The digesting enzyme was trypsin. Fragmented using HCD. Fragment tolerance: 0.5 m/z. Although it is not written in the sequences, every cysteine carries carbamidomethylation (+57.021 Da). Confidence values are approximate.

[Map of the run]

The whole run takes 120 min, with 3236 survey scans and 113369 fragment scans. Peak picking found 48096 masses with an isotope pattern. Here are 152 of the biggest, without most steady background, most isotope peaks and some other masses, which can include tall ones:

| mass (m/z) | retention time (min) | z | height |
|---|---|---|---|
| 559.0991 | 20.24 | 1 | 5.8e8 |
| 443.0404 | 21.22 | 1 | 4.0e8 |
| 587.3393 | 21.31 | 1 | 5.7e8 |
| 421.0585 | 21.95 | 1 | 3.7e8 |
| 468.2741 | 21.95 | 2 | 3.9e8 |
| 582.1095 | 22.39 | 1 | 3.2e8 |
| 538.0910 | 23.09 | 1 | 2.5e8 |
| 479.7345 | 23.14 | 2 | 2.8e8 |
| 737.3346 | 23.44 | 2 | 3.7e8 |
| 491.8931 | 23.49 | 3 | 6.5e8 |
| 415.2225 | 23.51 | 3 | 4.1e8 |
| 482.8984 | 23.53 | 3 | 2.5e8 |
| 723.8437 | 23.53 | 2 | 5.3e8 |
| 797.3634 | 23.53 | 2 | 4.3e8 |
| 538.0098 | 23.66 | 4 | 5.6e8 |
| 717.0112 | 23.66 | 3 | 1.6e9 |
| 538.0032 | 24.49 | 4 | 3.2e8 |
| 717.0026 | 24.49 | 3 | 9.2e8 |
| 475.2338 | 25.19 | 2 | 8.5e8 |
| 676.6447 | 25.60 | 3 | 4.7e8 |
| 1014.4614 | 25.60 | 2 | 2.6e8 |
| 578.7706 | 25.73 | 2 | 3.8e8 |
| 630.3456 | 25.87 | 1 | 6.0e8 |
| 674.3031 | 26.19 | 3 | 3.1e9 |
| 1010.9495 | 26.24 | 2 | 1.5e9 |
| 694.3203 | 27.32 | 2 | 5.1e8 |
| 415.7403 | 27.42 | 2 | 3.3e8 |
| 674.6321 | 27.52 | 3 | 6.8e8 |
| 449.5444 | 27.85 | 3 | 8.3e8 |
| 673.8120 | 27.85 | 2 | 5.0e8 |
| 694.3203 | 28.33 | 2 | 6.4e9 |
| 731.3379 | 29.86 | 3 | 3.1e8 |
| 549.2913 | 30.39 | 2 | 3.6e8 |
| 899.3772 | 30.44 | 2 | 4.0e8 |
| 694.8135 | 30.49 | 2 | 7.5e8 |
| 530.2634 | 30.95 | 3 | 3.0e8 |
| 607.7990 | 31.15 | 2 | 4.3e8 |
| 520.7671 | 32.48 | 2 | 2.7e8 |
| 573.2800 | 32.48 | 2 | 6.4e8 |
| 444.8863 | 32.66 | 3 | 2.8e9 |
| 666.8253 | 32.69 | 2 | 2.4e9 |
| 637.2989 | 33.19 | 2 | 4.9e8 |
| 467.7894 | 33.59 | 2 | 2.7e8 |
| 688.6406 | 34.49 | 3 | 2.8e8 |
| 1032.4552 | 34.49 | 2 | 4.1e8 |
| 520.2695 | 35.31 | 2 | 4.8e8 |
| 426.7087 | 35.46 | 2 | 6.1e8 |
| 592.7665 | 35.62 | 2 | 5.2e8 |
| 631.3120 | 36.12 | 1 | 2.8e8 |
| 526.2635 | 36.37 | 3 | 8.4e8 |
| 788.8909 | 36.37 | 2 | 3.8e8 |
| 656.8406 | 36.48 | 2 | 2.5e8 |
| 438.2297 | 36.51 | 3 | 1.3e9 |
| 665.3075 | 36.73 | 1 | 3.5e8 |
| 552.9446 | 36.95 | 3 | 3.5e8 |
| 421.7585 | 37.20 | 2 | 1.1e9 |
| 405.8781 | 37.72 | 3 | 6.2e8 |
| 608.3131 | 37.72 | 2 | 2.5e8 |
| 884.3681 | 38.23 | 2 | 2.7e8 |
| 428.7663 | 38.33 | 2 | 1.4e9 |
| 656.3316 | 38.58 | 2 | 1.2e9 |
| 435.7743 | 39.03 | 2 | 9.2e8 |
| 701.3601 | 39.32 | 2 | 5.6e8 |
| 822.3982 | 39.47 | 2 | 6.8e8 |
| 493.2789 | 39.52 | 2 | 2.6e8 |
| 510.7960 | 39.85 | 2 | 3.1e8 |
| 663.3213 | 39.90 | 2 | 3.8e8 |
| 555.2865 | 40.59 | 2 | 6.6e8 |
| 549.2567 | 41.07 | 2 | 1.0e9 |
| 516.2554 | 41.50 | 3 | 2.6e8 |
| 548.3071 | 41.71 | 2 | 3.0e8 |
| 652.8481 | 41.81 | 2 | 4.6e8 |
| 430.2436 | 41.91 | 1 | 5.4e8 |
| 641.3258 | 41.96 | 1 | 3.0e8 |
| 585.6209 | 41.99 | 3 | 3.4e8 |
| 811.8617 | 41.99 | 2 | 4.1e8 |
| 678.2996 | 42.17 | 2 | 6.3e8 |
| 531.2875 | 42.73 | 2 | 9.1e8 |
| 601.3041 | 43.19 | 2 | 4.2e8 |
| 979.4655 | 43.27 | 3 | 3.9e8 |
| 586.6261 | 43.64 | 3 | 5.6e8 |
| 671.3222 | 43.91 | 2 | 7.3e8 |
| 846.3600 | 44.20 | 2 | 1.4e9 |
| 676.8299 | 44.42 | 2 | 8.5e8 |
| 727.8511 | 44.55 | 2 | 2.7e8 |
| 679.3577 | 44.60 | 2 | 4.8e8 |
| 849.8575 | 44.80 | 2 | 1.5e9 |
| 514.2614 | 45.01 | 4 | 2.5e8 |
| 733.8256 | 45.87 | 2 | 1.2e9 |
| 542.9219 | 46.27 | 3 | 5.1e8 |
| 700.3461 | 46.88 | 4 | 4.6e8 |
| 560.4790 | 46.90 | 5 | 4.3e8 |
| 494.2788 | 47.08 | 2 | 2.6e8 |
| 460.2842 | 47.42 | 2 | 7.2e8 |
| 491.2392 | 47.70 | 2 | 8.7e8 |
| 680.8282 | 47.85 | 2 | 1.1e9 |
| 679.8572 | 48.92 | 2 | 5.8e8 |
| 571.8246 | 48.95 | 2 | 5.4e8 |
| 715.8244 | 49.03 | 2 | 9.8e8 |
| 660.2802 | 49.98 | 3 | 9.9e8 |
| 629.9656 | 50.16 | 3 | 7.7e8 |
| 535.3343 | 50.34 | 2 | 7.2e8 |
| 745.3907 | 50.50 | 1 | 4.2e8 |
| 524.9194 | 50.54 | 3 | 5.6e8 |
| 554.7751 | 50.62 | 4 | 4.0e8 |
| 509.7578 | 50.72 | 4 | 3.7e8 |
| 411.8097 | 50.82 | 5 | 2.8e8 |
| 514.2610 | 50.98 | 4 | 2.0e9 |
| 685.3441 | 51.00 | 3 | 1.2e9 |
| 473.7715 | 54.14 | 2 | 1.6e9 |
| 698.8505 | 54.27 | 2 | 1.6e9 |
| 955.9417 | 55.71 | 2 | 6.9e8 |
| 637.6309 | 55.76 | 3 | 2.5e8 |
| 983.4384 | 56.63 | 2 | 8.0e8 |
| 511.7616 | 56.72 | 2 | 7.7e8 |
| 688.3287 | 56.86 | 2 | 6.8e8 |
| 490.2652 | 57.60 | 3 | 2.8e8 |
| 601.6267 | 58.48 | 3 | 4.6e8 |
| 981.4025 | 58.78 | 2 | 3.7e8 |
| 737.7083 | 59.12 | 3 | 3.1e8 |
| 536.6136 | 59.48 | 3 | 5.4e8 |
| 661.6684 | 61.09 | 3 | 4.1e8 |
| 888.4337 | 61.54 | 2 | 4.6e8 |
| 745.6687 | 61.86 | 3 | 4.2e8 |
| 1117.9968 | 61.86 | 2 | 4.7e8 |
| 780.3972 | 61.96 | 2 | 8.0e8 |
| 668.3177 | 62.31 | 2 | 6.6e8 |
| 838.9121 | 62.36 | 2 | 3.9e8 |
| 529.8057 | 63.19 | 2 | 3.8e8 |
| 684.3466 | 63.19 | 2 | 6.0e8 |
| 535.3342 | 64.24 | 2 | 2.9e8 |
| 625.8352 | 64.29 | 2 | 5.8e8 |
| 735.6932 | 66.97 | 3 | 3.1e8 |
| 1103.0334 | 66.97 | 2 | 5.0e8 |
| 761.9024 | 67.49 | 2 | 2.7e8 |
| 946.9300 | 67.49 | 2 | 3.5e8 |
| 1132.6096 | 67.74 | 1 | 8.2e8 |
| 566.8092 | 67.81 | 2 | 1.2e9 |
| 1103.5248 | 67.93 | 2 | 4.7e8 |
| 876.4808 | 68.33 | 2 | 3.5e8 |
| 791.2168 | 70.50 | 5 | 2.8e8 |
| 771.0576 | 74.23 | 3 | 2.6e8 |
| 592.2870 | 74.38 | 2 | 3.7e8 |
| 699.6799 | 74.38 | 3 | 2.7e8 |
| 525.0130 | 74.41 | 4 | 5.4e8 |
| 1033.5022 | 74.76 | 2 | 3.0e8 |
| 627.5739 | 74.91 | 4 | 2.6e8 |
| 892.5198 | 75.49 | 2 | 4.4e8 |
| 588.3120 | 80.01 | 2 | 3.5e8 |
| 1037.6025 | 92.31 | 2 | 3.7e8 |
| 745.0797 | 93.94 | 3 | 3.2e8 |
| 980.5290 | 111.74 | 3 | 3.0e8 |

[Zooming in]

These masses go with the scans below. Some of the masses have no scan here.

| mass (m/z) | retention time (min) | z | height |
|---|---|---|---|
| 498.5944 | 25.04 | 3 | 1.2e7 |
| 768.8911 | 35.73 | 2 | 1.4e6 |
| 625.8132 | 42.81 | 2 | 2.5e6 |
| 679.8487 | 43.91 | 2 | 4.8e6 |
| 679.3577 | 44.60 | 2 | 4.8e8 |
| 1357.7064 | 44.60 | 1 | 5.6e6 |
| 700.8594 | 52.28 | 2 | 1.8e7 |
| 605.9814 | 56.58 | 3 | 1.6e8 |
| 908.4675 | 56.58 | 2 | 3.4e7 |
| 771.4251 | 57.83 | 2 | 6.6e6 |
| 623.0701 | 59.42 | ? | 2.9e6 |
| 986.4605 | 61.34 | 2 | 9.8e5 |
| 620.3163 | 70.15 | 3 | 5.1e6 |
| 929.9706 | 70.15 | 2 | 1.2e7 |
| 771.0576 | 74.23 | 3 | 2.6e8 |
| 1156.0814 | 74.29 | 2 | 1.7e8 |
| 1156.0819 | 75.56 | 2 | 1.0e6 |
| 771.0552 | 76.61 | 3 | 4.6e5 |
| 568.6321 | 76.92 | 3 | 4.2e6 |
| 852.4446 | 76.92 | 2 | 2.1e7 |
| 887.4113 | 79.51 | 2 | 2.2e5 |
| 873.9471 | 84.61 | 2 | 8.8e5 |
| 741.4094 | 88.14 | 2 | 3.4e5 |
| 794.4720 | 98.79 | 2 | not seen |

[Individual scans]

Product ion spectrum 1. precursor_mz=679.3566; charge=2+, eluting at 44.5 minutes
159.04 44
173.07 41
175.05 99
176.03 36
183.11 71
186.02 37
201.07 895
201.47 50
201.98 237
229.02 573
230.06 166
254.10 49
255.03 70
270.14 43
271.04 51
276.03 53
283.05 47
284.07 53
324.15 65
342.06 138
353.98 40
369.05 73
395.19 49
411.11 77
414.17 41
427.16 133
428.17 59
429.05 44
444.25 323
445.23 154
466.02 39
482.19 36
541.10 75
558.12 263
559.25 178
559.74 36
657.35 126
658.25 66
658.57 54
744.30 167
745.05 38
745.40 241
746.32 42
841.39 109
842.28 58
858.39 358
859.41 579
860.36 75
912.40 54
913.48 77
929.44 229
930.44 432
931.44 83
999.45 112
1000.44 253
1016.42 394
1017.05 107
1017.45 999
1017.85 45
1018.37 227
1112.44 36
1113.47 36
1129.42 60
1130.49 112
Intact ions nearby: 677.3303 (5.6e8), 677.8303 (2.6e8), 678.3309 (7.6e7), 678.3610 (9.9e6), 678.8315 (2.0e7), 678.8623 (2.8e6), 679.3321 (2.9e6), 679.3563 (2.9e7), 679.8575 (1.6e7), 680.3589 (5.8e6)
Fragment ions: 201.07 [a2], 229.02 [b2], 1016.42 [y10], 858.39 [y8], 444.25 [y4], 558.12 [y5], 929.44 [y9], 744.30 [y7], 342.06 [b3], 427.16 [y4-17], 657.35 [y6], 999.45 [y10-17], 841.39 [y8-17], 175.05 [y1], 411.11 [b4-18], 541.10 [y5-17], 658.25 [y6 13C], 324.15 [b3-18], 1129.42 [y11], 842.28 [y8-17 13C], 912.40 [y9-17], 276.03 [y2], 482.19 [b5-18], 1112.44 [y11-17]
Peptide candidates:
1. DLLSANSVNPATR (prob. 99%)

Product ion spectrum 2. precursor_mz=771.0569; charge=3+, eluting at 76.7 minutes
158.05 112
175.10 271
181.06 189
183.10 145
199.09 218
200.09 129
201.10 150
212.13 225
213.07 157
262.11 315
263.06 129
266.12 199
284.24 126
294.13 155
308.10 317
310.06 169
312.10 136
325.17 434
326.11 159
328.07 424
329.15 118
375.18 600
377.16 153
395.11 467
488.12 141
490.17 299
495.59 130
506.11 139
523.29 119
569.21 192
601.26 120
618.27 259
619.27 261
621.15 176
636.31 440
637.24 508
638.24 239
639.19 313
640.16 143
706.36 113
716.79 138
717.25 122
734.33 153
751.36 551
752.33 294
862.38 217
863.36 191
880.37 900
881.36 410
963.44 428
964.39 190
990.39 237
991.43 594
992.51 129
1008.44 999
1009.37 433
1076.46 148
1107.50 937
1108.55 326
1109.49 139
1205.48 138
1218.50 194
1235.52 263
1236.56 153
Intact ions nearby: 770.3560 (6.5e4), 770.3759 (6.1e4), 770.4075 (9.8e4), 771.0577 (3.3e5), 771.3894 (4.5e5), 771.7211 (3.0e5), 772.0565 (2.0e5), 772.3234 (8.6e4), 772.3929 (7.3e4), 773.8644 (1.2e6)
Fragment ions: 1008.44 [y8], 1107.50 [y9], 880.37 [y7], 375.18 [y3], 991.43 [y8-17], 751.36 [y6], 637.24 [y5], 636.31 [b6], 325.17 [b3], 1009.37 [y8 13C], 963.44 [b9], 881.36 [y7 13C], 1108.55 [y9 13C], 308.10 [b3-17], 262.11 [y2], 490.17 [y4], 752.33 [y6 13C], 175.10 [y1], 1235.52 [y10], 619.27 [b6-17 or y5-18], 618.27 [y10^2 or b6-18], 638.24 [y5 13C], 990.39 [y8-18], 212.13 [b2], 862.38 [y7-18], 1218.50 [y10-17], 964.39 [b9 13C], 734.33 [y6-17], 1236.56 [y10 13C], 1076.46 [b10], 992.51 [y8-17 13C], 523.29 [b5], 158.05 [y1-17]
Peptide candidates:
1. NPLPTLPDDIQVQENFDLSR (prob. 99%)

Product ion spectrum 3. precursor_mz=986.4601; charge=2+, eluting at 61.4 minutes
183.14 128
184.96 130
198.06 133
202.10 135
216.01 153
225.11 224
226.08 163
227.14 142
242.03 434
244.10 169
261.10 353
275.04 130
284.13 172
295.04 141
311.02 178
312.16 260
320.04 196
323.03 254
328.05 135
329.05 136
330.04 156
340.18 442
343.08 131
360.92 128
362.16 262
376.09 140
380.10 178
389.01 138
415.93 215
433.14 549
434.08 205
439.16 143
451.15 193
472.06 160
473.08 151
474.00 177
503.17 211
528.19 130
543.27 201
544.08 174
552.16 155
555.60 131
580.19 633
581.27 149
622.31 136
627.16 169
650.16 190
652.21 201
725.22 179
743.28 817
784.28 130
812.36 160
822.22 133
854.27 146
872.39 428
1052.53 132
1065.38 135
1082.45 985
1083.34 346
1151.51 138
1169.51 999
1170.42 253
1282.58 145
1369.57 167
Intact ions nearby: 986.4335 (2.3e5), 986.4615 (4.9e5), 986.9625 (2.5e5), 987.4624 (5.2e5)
Fragment ions: 1169.51 [y10], 1082.45 [y9], 743.28 [y6], 580.19 [y5], 433.14 [y4], 242.03 [b2], 872.39 [y7], 261.10 [y2], 1083.34 [y9 13C], 312.16 [b3-17], 1170.42 [y10 13C], 225.11 [b2-17], 434.08 [y4 13C], 725.22 [y6-18], 311.02 [b3-18], 244.10 [y2-17], 1369.57 [y12], 581.27 [y5 13C], 854.27 [y7-18], 1282.58 [y11], 376.09 [y3], 1151.51 [y10-18], 329.05 [b3]
Peptide candidates:
1. IQSNCSLSPIEYFGDNK (prob. 99%)

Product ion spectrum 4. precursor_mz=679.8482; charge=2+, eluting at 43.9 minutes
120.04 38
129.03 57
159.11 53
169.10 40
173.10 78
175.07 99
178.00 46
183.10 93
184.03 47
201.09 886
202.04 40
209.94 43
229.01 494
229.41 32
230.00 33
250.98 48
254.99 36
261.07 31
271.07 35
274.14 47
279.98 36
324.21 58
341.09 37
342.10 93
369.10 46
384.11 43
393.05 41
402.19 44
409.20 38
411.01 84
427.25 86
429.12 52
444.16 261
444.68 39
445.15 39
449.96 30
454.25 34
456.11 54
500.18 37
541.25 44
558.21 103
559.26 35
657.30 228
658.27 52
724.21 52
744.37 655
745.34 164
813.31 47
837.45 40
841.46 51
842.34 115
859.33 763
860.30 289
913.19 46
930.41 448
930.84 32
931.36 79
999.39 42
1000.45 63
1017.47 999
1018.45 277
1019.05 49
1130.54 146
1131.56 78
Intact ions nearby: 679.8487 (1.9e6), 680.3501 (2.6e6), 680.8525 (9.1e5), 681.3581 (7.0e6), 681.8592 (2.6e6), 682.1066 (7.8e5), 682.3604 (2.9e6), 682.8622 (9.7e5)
Against scan 1, the neutral mass is about 0.98 Da heavier. The peaks in common include that scan's b2, b3, y1, y4, y5, y6 and y7.
Fragment ions: 1017.47 [y10], 201.09 [a2], 859.33 [y8], 744.37 [y7], 229.01 [b2], 930.41 [y9], 860.30 [y8 13C], 1018.45 [y10 13C], 444.16 [y4], 657.30 [y6], 745.34 [y7 13C], 1130.54 [y11], 842.34 [y8-17], 558.21 [y5], 175.07 [y1], 342.10 [b3], 427.25 [y4-17], 411.01 [b4-18], 1131.56 [y11 13C], 1000.45 [y10-17], 324.21 [b3-18], 429.12 [b4], 658.27 [y6 13C], 541.25 [y5-17], 999.39 [y10-18], 500.18 [b5], 559.26 [y5 13C]
Peptide candidates:
1. DLLSAN(deam)SVNPATR (prob. 90%)
2. DLLSANSVN(deam)PATR (prob. 5%)

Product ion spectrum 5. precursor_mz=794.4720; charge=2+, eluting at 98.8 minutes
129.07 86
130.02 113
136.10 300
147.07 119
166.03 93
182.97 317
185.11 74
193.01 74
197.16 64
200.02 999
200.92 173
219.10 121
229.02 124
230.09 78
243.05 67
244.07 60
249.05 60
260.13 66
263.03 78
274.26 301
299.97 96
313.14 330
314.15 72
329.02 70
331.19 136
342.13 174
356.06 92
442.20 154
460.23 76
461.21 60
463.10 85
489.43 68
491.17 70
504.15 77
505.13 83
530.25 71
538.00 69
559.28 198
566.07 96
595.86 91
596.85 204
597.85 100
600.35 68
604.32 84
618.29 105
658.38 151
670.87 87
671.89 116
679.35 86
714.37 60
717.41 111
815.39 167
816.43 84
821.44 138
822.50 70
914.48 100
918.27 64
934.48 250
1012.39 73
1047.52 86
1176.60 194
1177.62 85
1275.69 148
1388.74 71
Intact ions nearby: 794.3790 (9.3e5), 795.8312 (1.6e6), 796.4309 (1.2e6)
Fragment ions: 200.02 [b2], 313.14 [b3], 182.97 [b2-17], 136.10 [Imm-Y], 934.48 [y8], 559.28 [y5], 1176.60 [y10], 442.20 [y4-18], 658.38 [y6], 1275.69 [y11], 821.44 [y7], 331.19 [y3], 147.07 [y1], 130.02 [y1-17], 129.07 [y1-18], 1047.52 [y9], 1177.62 [y10 13C], 460.23 [y4], 1012.39 [b9-17], 1388.74 [y12], 822.50 [y7 13C], 243.05 [y2-17], 260.13 [y2]
Peptide candidates:
1. AQIVELLYVVEALK (prob. 99%)

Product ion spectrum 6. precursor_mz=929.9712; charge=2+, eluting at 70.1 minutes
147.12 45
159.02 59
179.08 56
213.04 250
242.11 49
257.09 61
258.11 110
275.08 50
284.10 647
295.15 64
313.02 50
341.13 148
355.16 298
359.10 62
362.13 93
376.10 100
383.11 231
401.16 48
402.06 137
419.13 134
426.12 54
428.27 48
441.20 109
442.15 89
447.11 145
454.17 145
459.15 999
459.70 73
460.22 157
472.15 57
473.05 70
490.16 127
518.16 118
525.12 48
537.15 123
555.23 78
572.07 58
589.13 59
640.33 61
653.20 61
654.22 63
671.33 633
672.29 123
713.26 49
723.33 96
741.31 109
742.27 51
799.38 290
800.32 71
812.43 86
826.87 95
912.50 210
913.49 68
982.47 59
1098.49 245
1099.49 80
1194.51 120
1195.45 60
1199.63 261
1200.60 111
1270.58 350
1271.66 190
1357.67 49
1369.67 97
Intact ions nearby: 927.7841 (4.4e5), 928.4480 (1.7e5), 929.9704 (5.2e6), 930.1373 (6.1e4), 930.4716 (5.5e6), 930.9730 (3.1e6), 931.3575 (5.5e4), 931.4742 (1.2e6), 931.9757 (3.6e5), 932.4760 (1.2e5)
Fragment ions: 459.15 [y4], 671.33 [y6], 1270.58 [y11], 799.38 [y7], 1199.63 [y10], 1098.49 [y9], 912.50 [y8], 1271.66 [y11 13C], 402.06 [b3-17], 419.13 [b3], 490.16 [b4], 672.29 [y6 13C], 1200.60 [y10 13C], 258.11 [y2-17], 441.20 [y4-18], 1369.67 [y12], 826.87 [y15^2], 362.13 [y3], 1099.49 [y9 13C], 800.32 [y7 13C], 913.49 [y8 13C], 654.22 [y6-17], 257.09 [y2-18], 653.20 [y6-18], 159.02 [Imm-W], 589.13 [b5], 472.15 [b4-18], 179.08 [a1], 275.08 [y2], 401.16 [b3-18], 147.12 [y1]
Peptide candidates:
1. (carb)-YPDAVATWLKPDPSQK (prob. 85%)
2. something else (prob. 15%)

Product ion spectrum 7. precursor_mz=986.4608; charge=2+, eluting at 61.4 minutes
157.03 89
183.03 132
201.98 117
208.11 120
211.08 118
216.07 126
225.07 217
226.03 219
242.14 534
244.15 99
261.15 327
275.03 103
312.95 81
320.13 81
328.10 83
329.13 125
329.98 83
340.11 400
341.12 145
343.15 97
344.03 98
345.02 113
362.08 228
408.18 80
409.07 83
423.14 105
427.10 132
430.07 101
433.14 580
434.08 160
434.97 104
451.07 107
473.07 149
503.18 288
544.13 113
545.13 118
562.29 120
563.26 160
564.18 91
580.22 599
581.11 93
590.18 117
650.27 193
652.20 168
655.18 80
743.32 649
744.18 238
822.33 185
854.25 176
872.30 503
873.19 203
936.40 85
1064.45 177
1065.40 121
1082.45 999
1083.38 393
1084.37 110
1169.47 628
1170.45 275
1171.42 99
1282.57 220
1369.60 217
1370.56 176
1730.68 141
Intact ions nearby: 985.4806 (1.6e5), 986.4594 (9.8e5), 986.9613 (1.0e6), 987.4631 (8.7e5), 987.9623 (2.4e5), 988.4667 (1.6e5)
Same precursor as scan 3 and at about the same time. The peaks in common include scan 3's y4, y5, y6, y7, y9, y10, y11 and y12.
Fragment ions: 1082.45 [y9], 743.32 [y6], 1169.47 [y10], 580.22 [y5], 433.14 [y4], 242.14 [b2], 872.30 [y7], 1083.38 [y9 13C], 261.15 [y2], 1170.45 [y10 13C], 744.18 [y6 13C], 1282.57 [y11], 1369.60 [y12], 225.07 [b2-17], 873.19 [y7 13C], 822.33 [y14^2], 1064.45 [y9-18], 854.25 [y7-18], 1370.56 [y12 13C], 563.26 [y5-17], 434.08 [y4 13C], 1730.68 [y15], 329.13 [b3], 562.29 [y5-18], 244.15 [y2-17], 581.11 [y5 13C]
Peptide candidates:
1. IQSNCSLSPIEYFGDNK (prob. 99%)

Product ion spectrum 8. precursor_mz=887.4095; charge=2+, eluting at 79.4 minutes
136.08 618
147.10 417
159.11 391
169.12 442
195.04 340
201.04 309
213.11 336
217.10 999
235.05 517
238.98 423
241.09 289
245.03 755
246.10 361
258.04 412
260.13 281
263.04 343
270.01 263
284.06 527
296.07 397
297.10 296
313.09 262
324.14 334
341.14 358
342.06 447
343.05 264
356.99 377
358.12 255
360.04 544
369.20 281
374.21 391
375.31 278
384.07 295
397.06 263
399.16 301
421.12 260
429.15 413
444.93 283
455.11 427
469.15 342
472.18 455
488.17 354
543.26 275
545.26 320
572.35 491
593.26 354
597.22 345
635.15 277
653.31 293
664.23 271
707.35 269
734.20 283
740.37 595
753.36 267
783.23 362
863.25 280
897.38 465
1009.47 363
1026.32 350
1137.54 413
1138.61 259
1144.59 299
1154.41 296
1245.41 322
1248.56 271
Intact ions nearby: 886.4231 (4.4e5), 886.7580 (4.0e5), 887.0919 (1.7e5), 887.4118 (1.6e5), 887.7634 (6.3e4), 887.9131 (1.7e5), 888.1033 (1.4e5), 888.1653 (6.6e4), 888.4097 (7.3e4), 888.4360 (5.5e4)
Fragment ions: 245.03 [b2-18], 136.08 [Imm-Y], 360.04 [b3], 235.05 [a2], 897.38 [y7], 342.06 [b3-18], 147.10 [y1], 374.21 [y3], 488.17 [y4], 1026.32 [y8], 263.04 [b2], 1154.41 [y9 or b9-17], 734.20 [y6]
Peptide candidates:
1. DFPFLQEYMDNVQK (prob. 95%)

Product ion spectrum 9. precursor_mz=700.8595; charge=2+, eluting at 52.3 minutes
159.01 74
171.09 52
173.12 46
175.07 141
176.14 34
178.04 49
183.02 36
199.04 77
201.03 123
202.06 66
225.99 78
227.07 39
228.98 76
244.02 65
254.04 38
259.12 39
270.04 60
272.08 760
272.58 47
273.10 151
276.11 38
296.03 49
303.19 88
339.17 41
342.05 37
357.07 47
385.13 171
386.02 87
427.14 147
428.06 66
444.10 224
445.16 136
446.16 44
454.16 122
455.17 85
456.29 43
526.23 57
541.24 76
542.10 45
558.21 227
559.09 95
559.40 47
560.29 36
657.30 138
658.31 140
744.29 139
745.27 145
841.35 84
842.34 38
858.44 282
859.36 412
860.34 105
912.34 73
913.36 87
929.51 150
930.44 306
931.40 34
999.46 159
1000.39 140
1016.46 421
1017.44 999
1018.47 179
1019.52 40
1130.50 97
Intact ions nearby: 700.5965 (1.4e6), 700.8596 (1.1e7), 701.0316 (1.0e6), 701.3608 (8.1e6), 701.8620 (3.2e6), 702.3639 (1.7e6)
Relative to scan 1, this peptide measures about 43.01 Da heavier. Shared peaks include scan 1's y1, y2, y5, y8, y9 and y10. Shifted by that mass: that scan's b2 to 272.08, b3 to 385.13.
Fragment ions: 272.08 [b2], 1016.46 [y10], 858.44 [y8], 558.21 [y5], 444.10 [y4 or a4], 385.13 [b3], 999.46 [y10-17], 929.51 [y9], 427.14 [y4-17], 175.07 [y1], 744.29 [b7 or y7], 657.30 [y6 or b6], 454.16 [b4-18], 559.09 [y5 13C], 841.35 [y8-17], 541.24 [y5-17], 159.01 [b1], 912.34 [y9-17], 244.02 [a2], 526.23 [b5-17], 357.07 [a3], 259.12 [y2-17], 842.34 [y8-17 13C], 276.11 [y2], 254.04 [b2-18]
Peptide candidates:
1. (carb)-DLLSANSVNPATR (prob. 85%)
2. something else (prob. 15%)

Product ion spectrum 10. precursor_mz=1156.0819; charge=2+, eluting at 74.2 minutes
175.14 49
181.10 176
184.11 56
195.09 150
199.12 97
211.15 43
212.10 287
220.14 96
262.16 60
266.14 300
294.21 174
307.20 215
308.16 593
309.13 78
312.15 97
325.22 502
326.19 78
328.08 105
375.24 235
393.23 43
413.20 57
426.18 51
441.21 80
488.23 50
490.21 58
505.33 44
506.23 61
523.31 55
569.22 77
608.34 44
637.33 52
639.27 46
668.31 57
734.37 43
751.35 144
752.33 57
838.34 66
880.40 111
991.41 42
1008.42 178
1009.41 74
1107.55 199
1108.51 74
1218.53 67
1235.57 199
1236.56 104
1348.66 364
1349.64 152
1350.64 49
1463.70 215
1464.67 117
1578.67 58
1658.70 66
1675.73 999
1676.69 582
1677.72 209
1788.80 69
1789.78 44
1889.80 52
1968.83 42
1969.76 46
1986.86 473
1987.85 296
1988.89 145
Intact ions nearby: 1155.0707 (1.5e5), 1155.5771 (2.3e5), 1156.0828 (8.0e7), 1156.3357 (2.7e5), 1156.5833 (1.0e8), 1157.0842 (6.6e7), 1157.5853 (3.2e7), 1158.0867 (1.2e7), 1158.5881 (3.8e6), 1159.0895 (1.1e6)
Same neutral mass as scan 2, at another charge, but 3 min earlier. The peaks in common include that scan's y3, y4, y5, y6, y7, y8, y9 and y10.
Fragment ions: 1675.73 [y14], 308.16 [b3-17], 1676.69 [y14 13C], 325.22 [b3], 1986.86 [y17], 1348.66 [y11], 1987.85 [y17 13C], 212.10 [b2], 375.24 [y3], 307.20 [b3-18], 1463.70 [y12], 1107.55 [y9], 1235.57 [y10], 1008.42 [y8], 1349.64 [y11 13C], 195.09 [b2-17], 751.35 [y6], 1464.67 [y12 13C], 880.40 [y7], 1236.56 [y10 13C], 1108.51 [y9 13C], 1009.41 [y8 13C], 1788.80 [y15], 1218.53 [y10-17], 1658.70 [y14-17], 838.34 [y14^2], 506.23 [b5-17], 262.16 [y2], 490.21 [y4], 1578.67 [y13], 752.33 [y6 13C], 184.11 [a2], 523.31 [b5], 1889.80 [y16], 637.33 [y5], 175.14 [y1], 1969.76 [y17-18 13C], 608.34 [a6], 1789.78 [y15 13C], 505.33 [b5-18], 734.37 [y6-17], 1968.83 [y17-18], 991.41 [y8-17]
Peptide candidates:
1. NPLPTLPDDIQVQENFDLSR (prob. 99%)

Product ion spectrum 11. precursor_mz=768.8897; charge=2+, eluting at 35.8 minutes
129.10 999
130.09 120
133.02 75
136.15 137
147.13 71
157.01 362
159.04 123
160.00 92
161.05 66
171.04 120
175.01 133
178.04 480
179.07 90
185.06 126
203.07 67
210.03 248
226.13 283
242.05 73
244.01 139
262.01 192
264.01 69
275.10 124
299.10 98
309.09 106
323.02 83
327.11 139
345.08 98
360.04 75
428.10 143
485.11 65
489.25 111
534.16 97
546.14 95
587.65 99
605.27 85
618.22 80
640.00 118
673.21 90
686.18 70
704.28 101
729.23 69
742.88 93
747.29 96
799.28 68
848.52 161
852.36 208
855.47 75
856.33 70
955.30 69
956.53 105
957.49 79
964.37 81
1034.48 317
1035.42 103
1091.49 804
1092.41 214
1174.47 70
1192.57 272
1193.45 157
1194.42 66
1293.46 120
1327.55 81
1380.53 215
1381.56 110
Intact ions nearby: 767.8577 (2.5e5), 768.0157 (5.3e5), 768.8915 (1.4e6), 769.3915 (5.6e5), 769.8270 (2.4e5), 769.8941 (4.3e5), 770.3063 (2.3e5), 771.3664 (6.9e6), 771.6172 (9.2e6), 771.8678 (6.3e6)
Fragment ions: 129.10 [a1], 1091.49 [y10], 157.01 [b1], 1034.48 [y9], 226.13 [b2-18], 1192.57 [y11], 1380.53 [y13], 1092.41 [y10 13C], 848.52 [y7], 1193.45 [y11 13C], 428.10 [b4-18], 244.01 [b2], 327.11 [b3-18], 275.10 [y2], 1293.46 [y12], 489.25 [y4], 1381.56 [y13 13C], 1035.42 [y9 13C], 345.08 [b3], 747.29 [y6], 546.14 [y10^2], 618.22 [y5], 147.13 [y1], 1174.47 [y11-18], 729.23 [y6-18], 485.11 [b5-18]
Peptide candidates:
1. (carb)-ISTTGGETEETLKK (prob. 90%)

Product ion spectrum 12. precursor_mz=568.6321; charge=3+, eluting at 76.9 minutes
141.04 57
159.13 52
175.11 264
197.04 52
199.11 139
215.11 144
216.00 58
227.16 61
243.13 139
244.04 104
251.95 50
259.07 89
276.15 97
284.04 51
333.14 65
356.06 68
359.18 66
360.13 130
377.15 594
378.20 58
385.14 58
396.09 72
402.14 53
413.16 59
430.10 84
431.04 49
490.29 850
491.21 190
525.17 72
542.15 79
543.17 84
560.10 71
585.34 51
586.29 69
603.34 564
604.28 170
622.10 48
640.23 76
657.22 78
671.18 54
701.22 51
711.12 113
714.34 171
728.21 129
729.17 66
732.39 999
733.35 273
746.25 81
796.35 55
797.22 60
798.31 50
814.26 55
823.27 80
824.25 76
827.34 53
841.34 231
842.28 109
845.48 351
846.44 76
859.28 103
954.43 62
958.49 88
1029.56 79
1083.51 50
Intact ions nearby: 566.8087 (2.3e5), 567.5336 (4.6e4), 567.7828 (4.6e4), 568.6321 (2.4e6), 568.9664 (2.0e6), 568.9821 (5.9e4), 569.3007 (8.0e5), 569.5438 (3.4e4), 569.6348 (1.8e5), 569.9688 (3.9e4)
Fragment ions: 732.39 [y6], 490.29 [y4], 377.15 [y3], 603.34 [y5], 845.48 [y7], 733.35 [y6 13C], 175.11 [y1], 841.34 [b9-18], 491.21 [y4 13C], 714.34 [y6-18], 604.28 [y5 13C], 360.13 [y3-17], 728.21 [b8-18], 842.28 [b9-18 13C], 859.28 [b9], 276.15 [y2], 259.07 [y2-17], 958.49 [y8], 430.10 [b9^2], 543.17 [b6-17], 746.25 [b8], 1029.56 [y9], 657.22 [b7-18], 846.44 [y7 13C], 560.10 [b6], 586.29 [y5-17], 729.17 [b8-18 13C], 359.18 [y3-18], 954.43 [b10-18], 413.16 [b5-18], 378.20 [y3 13C], 141.04 [b2-18], 159.13 [b2], 585.34 [y5-18], 1083.51 [b11-18]
Peptide candidates:
1. GTGTNEDALIEILTTR (prob. 99%)

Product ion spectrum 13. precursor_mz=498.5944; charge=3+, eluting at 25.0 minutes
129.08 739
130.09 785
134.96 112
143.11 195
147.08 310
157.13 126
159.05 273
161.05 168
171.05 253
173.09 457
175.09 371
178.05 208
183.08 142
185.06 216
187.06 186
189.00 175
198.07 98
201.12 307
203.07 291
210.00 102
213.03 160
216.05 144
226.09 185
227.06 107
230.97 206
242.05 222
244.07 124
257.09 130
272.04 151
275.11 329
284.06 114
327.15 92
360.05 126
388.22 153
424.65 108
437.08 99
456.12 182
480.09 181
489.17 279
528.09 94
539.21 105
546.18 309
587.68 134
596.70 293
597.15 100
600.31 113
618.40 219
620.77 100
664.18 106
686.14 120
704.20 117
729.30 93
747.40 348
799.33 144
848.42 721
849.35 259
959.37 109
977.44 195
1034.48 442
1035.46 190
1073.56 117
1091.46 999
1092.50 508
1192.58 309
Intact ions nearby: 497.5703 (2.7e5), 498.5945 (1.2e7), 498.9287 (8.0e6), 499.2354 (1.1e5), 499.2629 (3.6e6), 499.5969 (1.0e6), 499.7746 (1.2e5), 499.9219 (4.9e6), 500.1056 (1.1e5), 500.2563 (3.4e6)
Relative to scan 11, this peptide measures about 43.00 Da lighter. The peaks in common include that scan's y2, y5, y6, y7, y9, y10, y10^2 and y11. Moved by the same mass: scan 11's b2 to 201.12.
Fragment ions: 1091.46 [y10], 130.09 [y1-17], 129.08 [y1-18], 848.42 [y7], 1092.50 [y10 13C], 173.09 [a2], 1034.48 [y9], 747.40 [y6], 275.11 [y2], 147.08 [y1], 546.18 [y10^2], 1192.58 [y11], 201.12 [b2], 596.70 [y11^2], 849.35 [y7 13C], 618.40 [y5], 977.44 [y8], 1035.46 [y9 13C], 388.22 [y3], 183.08 [b2-18], 1073.56 [y10-18], 600.31 [y5-18], 424.65 [y7^2], 729.30 [b8-18 or y6-18]
Peptide candidates:
1. ISTTGGETEETLKK (prob. 99%)

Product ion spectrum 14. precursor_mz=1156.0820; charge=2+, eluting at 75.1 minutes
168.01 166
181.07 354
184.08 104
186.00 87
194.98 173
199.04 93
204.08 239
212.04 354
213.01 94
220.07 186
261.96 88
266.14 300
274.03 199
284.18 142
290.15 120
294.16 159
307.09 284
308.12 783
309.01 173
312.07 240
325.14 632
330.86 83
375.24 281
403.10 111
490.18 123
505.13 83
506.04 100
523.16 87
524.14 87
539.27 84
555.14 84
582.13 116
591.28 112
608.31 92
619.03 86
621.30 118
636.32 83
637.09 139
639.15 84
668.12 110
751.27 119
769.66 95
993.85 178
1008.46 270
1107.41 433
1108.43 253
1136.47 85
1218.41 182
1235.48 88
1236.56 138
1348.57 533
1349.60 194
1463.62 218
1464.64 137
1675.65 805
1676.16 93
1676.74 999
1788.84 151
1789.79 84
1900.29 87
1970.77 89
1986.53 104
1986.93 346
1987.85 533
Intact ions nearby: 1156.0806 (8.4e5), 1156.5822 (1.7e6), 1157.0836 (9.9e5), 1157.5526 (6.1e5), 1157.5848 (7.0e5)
The same precursor as scan 10. Recurring here: that scan's y8, y9, y10, y11, y12, y14, y15 and y17.
Fragment ions: 1675.65 [y14], 308.12 [b3-17], 325.14 [b3], 1348.57 [y11], 1107.41 [y9], 212.04 [b2], 1986.93 [y17], 307.09 [b3-18], 375.24 [y3], 1008.46 [y8], 1108.43 [y9 13C], 1463.62 [y12], 1349.60 [y11 13C], 993.85 [y17^2], 194.98 [b2-17], 1788.84 [y15], 1464.64 [y12 13C], 490.18 [y4], 751.27 [y6], 184.08 [a2], 608.31 [a6], 1235.48 [y10], 261.96 [y2], 523.16 [b5], 1789.79 [y15 13C], 636.32 [b6], 505.13 [b5-18]
Peptide candidates:
1. NPLPTLPDDIQVQENFDLSR (prob. 99%)

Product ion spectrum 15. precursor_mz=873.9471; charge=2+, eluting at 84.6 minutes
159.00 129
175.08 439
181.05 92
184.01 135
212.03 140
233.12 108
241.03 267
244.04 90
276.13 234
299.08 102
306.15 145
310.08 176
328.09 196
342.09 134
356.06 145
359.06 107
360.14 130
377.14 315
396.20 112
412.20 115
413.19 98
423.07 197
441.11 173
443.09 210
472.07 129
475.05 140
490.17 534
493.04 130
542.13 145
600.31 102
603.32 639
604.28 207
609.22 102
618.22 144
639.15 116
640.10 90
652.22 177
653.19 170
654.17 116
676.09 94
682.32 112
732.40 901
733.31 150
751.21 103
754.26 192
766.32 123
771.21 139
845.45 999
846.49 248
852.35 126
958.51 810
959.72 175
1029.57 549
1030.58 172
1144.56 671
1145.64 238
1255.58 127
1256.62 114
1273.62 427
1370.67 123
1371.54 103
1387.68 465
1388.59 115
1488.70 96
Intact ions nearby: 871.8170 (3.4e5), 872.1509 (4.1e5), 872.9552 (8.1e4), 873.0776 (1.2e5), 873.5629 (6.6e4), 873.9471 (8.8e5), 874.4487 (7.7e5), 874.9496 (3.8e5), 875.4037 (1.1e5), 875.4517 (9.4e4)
Compared with scan 12, this peptide measures about 43.01 Da heavier. Shared peaks include scan 12's y2, y3, y4, y5, y6, y7, y8 and y9.
Fragment ions: 845.45 [y7], 732.40 [y6], 958.51 [y8], 1144.56 [y10], 603.32 [y5], 1029.57 [y9], 490.17 [y4], 1387.68 [y12], 175.08 [y1], 1273.62 [y11], 377.14 [y3], 241.03 [b3-18], 846.49 [y7 13C], 1145.64 [y10 13C], 276.13 [y2], 604.28 [y5 13C], 1030.58 [y9 13C], 733.31 [y6 13C], 771.21 [b8-18], 184.01 [b2-18], 342.09 [b4-18], 360.14 [b4], 1370.67 [b13], 1388.59 [y12 13C], 1371.54 [b13 13C], 1488.70 [y13]
Peptide candidates:
1. (carb)-GTGTNEDALIEILTTR (prob. 70%)
2. something else (prob. 30%)

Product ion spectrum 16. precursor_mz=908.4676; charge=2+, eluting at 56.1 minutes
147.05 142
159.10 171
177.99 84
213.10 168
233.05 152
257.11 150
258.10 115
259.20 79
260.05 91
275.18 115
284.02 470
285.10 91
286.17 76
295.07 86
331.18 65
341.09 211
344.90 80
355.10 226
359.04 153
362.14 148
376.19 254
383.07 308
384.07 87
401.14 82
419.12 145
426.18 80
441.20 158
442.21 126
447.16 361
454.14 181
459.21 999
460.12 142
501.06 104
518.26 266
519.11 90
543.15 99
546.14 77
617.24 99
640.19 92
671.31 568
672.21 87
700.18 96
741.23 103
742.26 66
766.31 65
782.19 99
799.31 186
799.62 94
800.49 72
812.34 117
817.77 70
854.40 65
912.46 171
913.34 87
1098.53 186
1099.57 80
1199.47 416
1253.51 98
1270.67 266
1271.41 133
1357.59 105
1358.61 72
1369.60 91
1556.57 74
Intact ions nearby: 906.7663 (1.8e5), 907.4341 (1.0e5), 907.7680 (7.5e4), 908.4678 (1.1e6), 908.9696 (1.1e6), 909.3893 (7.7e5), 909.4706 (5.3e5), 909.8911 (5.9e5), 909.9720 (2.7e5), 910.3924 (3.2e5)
Against scan 6, this peptide measures about 43.01 Da lighter. Recurring here: that scan's y4, y6, y7, y8, y9, y10, y11 and y12. Moved by the same mass: scan 6's b3 to 376.19, b4 to 447.16, b5 to 546.14.
Fragment ions: 459.21 [y4], 671.31 [y6], 1199.47 [y10], 447.16 [b4], 518.26 [a5], 1270.67 [y11], 376.19 [b3], 1098.53 [y9], 799.31 [y7], 912.46 [y8], 159.10 [Imm-W], 441.20 [y4-18], 359.04 [b3-17], 233.05 [a2], 257.11 [y2-18], 362.14 [y3], 419.12 [a4], 147.05 [y1], 460.12 [y4 13C], 275.18 [y2], 1357.59 [b12], 617.24 [b6], 700.18 [b7-18], 1369.60 [y12], 913.34 [y8 13C], 672.21 [y6 13C], 1099.57 [y9 13C], 546.14 [b5], 1358.61 [b12 13C], 817.77 [y15-18^2]
Peptide candidates:
1. YPDAVATWLKPDPSQK (prob. 99%)

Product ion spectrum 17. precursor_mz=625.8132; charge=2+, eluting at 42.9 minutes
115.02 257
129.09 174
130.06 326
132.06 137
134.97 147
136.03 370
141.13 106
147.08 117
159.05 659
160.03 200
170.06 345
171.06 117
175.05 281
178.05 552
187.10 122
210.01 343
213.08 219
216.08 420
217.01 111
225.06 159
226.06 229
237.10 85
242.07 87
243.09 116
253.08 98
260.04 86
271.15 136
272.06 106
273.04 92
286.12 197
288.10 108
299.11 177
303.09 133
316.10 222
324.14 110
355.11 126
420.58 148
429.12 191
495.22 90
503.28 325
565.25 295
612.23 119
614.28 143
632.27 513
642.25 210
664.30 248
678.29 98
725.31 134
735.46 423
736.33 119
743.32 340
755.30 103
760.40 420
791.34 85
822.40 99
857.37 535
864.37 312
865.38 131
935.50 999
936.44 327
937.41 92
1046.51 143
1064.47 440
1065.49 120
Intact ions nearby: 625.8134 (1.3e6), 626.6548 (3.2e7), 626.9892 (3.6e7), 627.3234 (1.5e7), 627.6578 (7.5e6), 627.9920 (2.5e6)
Fragment ions: 935.50 [y8], 1064.47 [y9], 735.46 [y6], 136.03 [Imm-Y], 936.44 [y8 13C], 864.37 [y7], 565.25 [y4], 175.05 [y1], 664.30 [y5], 316.10 [b2], 286.12 [y2-17], 1046.51 [y9-18], 303.09 [y2], 865.38 [y7 13C], 1065.49 [y9 13C], 736.33 [y6 13C], 288.10 [a2]
Peptide candidates:
1. WEAEAVYVQR (prob. 99%)

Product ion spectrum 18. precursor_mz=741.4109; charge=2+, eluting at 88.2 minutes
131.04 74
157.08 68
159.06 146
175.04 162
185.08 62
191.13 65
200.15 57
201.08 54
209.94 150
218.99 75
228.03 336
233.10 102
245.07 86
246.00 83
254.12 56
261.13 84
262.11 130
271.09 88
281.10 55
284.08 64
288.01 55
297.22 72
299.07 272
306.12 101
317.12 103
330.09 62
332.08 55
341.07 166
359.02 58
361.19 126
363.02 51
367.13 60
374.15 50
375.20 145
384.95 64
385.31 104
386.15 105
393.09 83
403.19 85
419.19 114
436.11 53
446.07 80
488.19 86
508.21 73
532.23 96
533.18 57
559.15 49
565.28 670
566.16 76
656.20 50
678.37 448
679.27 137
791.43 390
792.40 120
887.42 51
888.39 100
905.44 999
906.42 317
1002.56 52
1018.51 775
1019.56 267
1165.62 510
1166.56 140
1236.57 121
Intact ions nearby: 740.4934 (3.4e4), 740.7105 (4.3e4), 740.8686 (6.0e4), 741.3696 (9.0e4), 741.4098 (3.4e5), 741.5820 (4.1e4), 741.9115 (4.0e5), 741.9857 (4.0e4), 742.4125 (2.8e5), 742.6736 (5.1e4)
Fragment ions: 905.44 [y8], 1018.51 [y9], 565.28 [y5], 1165.62 [y10], 678.37 [y6], 791.43 [y7], 228.03 [b3-18], 906.42 [y8 13C], 299.07 [b4-18], 1019.56 [y9 13C], 175.04 [y1], 159.06 [b2], 1166.56 [y10 13C], 679.27 [y6 13C], 262.11 [y2], 361.19 [y3], 1236.57 [y11], 792.40 [y7 13C], 317.12 [b4], 888.39 [y8-17], 245.07 [y2-17], 446.07 [b5-18], 566.16 [y5 13C], 131.04 [a2], 508.21 [y4], 157.08 [y1-18], 436.11 [a5], 887.42 [y8-18], 559.15 [b6-18]
Peptide candidates:
1. ASSAFLNLIGFVSR (prob. 99%)

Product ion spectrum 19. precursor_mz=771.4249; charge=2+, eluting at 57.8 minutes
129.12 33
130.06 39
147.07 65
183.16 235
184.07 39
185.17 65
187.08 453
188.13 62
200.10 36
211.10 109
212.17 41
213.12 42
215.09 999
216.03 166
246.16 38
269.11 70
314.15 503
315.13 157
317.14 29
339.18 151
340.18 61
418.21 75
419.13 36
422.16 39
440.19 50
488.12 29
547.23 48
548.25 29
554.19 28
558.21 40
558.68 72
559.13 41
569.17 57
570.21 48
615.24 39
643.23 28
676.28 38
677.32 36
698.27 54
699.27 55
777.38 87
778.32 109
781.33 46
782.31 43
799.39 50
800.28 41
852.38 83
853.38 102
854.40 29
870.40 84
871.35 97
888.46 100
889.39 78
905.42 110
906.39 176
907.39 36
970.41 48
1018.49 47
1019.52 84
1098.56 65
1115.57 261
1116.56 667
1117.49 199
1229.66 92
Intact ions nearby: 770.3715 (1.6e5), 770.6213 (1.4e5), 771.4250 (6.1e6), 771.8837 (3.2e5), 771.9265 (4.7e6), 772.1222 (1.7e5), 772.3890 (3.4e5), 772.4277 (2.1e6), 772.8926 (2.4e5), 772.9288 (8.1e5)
Fragment ions: 215.09 [b2], 314.15 [b3], 187.08 [a2], 1115.57 [y10], 905.42 [y8], 888.46 [y8-17], 777.38 [y7], 418.21 [y4], 147.07 [y1], 1098.56 [y10-17], 547.23 [y5], 1018.49 [y9], 130.06 [y1-17], 246.16 [y2], 676.28 [y6], 129.12 [y1-18], 317.14 [y3]
Peptide candidates:
1. DVVLPIQTEETAVK (prob. 99%)

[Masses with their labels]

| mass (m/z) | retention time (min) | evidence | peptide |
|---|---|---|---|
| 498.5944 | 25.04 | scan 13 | ISTTGGETEETLKK |
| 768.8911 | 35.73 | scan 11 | (carb)-ISTTGGETEETLKK |
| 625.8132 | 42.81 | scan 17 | WEAEAVYVQR |
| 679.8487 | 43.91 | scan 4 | DLLSAN(deam)SVNPATR (site uncertain) |
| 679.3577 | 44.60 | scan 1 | DLLSANSVNPATR |
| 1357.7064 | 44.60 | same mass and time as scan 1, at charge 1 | DLLSANSVNPATR |
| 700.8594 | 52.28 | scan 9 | (carb)-DLLSANSVNPATR |
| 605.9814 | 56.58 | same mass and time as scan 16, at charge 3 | YPDAVATWLKPDPSQK |
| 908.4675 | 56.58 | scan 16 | YPDAVATWLKPDPSQK |
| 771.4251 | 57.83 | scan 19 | DVVLPIQTEETAVK |
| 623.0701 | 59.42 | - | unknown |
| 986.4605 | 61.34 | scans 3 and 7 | IQSNCSLSPIEYFGDNK |
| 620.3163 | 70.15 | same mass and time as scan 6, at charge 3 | (carb)-YPDAVATWLKPDPSQK |
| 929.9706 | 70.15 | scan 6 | (carb)-YPDAVATWLKPDPSQK |
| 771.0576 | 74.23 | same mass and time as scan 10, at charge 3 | NPLPTLPDDIQVQENFDLSR |
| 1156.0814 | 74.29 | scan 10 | NPLPTLPDDIQVQENFDLSR |
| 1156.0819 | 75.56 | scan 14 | NPLPTLPDDIQVQENFDLSR |
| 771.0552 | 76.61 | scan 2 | NPLPTLPDDIQVQENFDLSR |
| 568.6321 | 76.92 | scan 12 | GTGTNEDALIEILTTR |
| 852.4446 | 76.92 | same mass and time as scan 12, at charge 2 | GTGTNEDALIEILTTR |
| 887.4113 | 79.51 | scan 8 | DFPFLQEYMDNVQK |
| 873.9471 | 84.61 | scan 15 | (carb)-GTGTNEDALIEILTTR (uncertain) |
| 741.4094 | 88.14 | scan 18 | ASSAFLNLIGFVSR |
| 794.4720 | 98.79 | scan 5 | AQIVELLYVVEALK |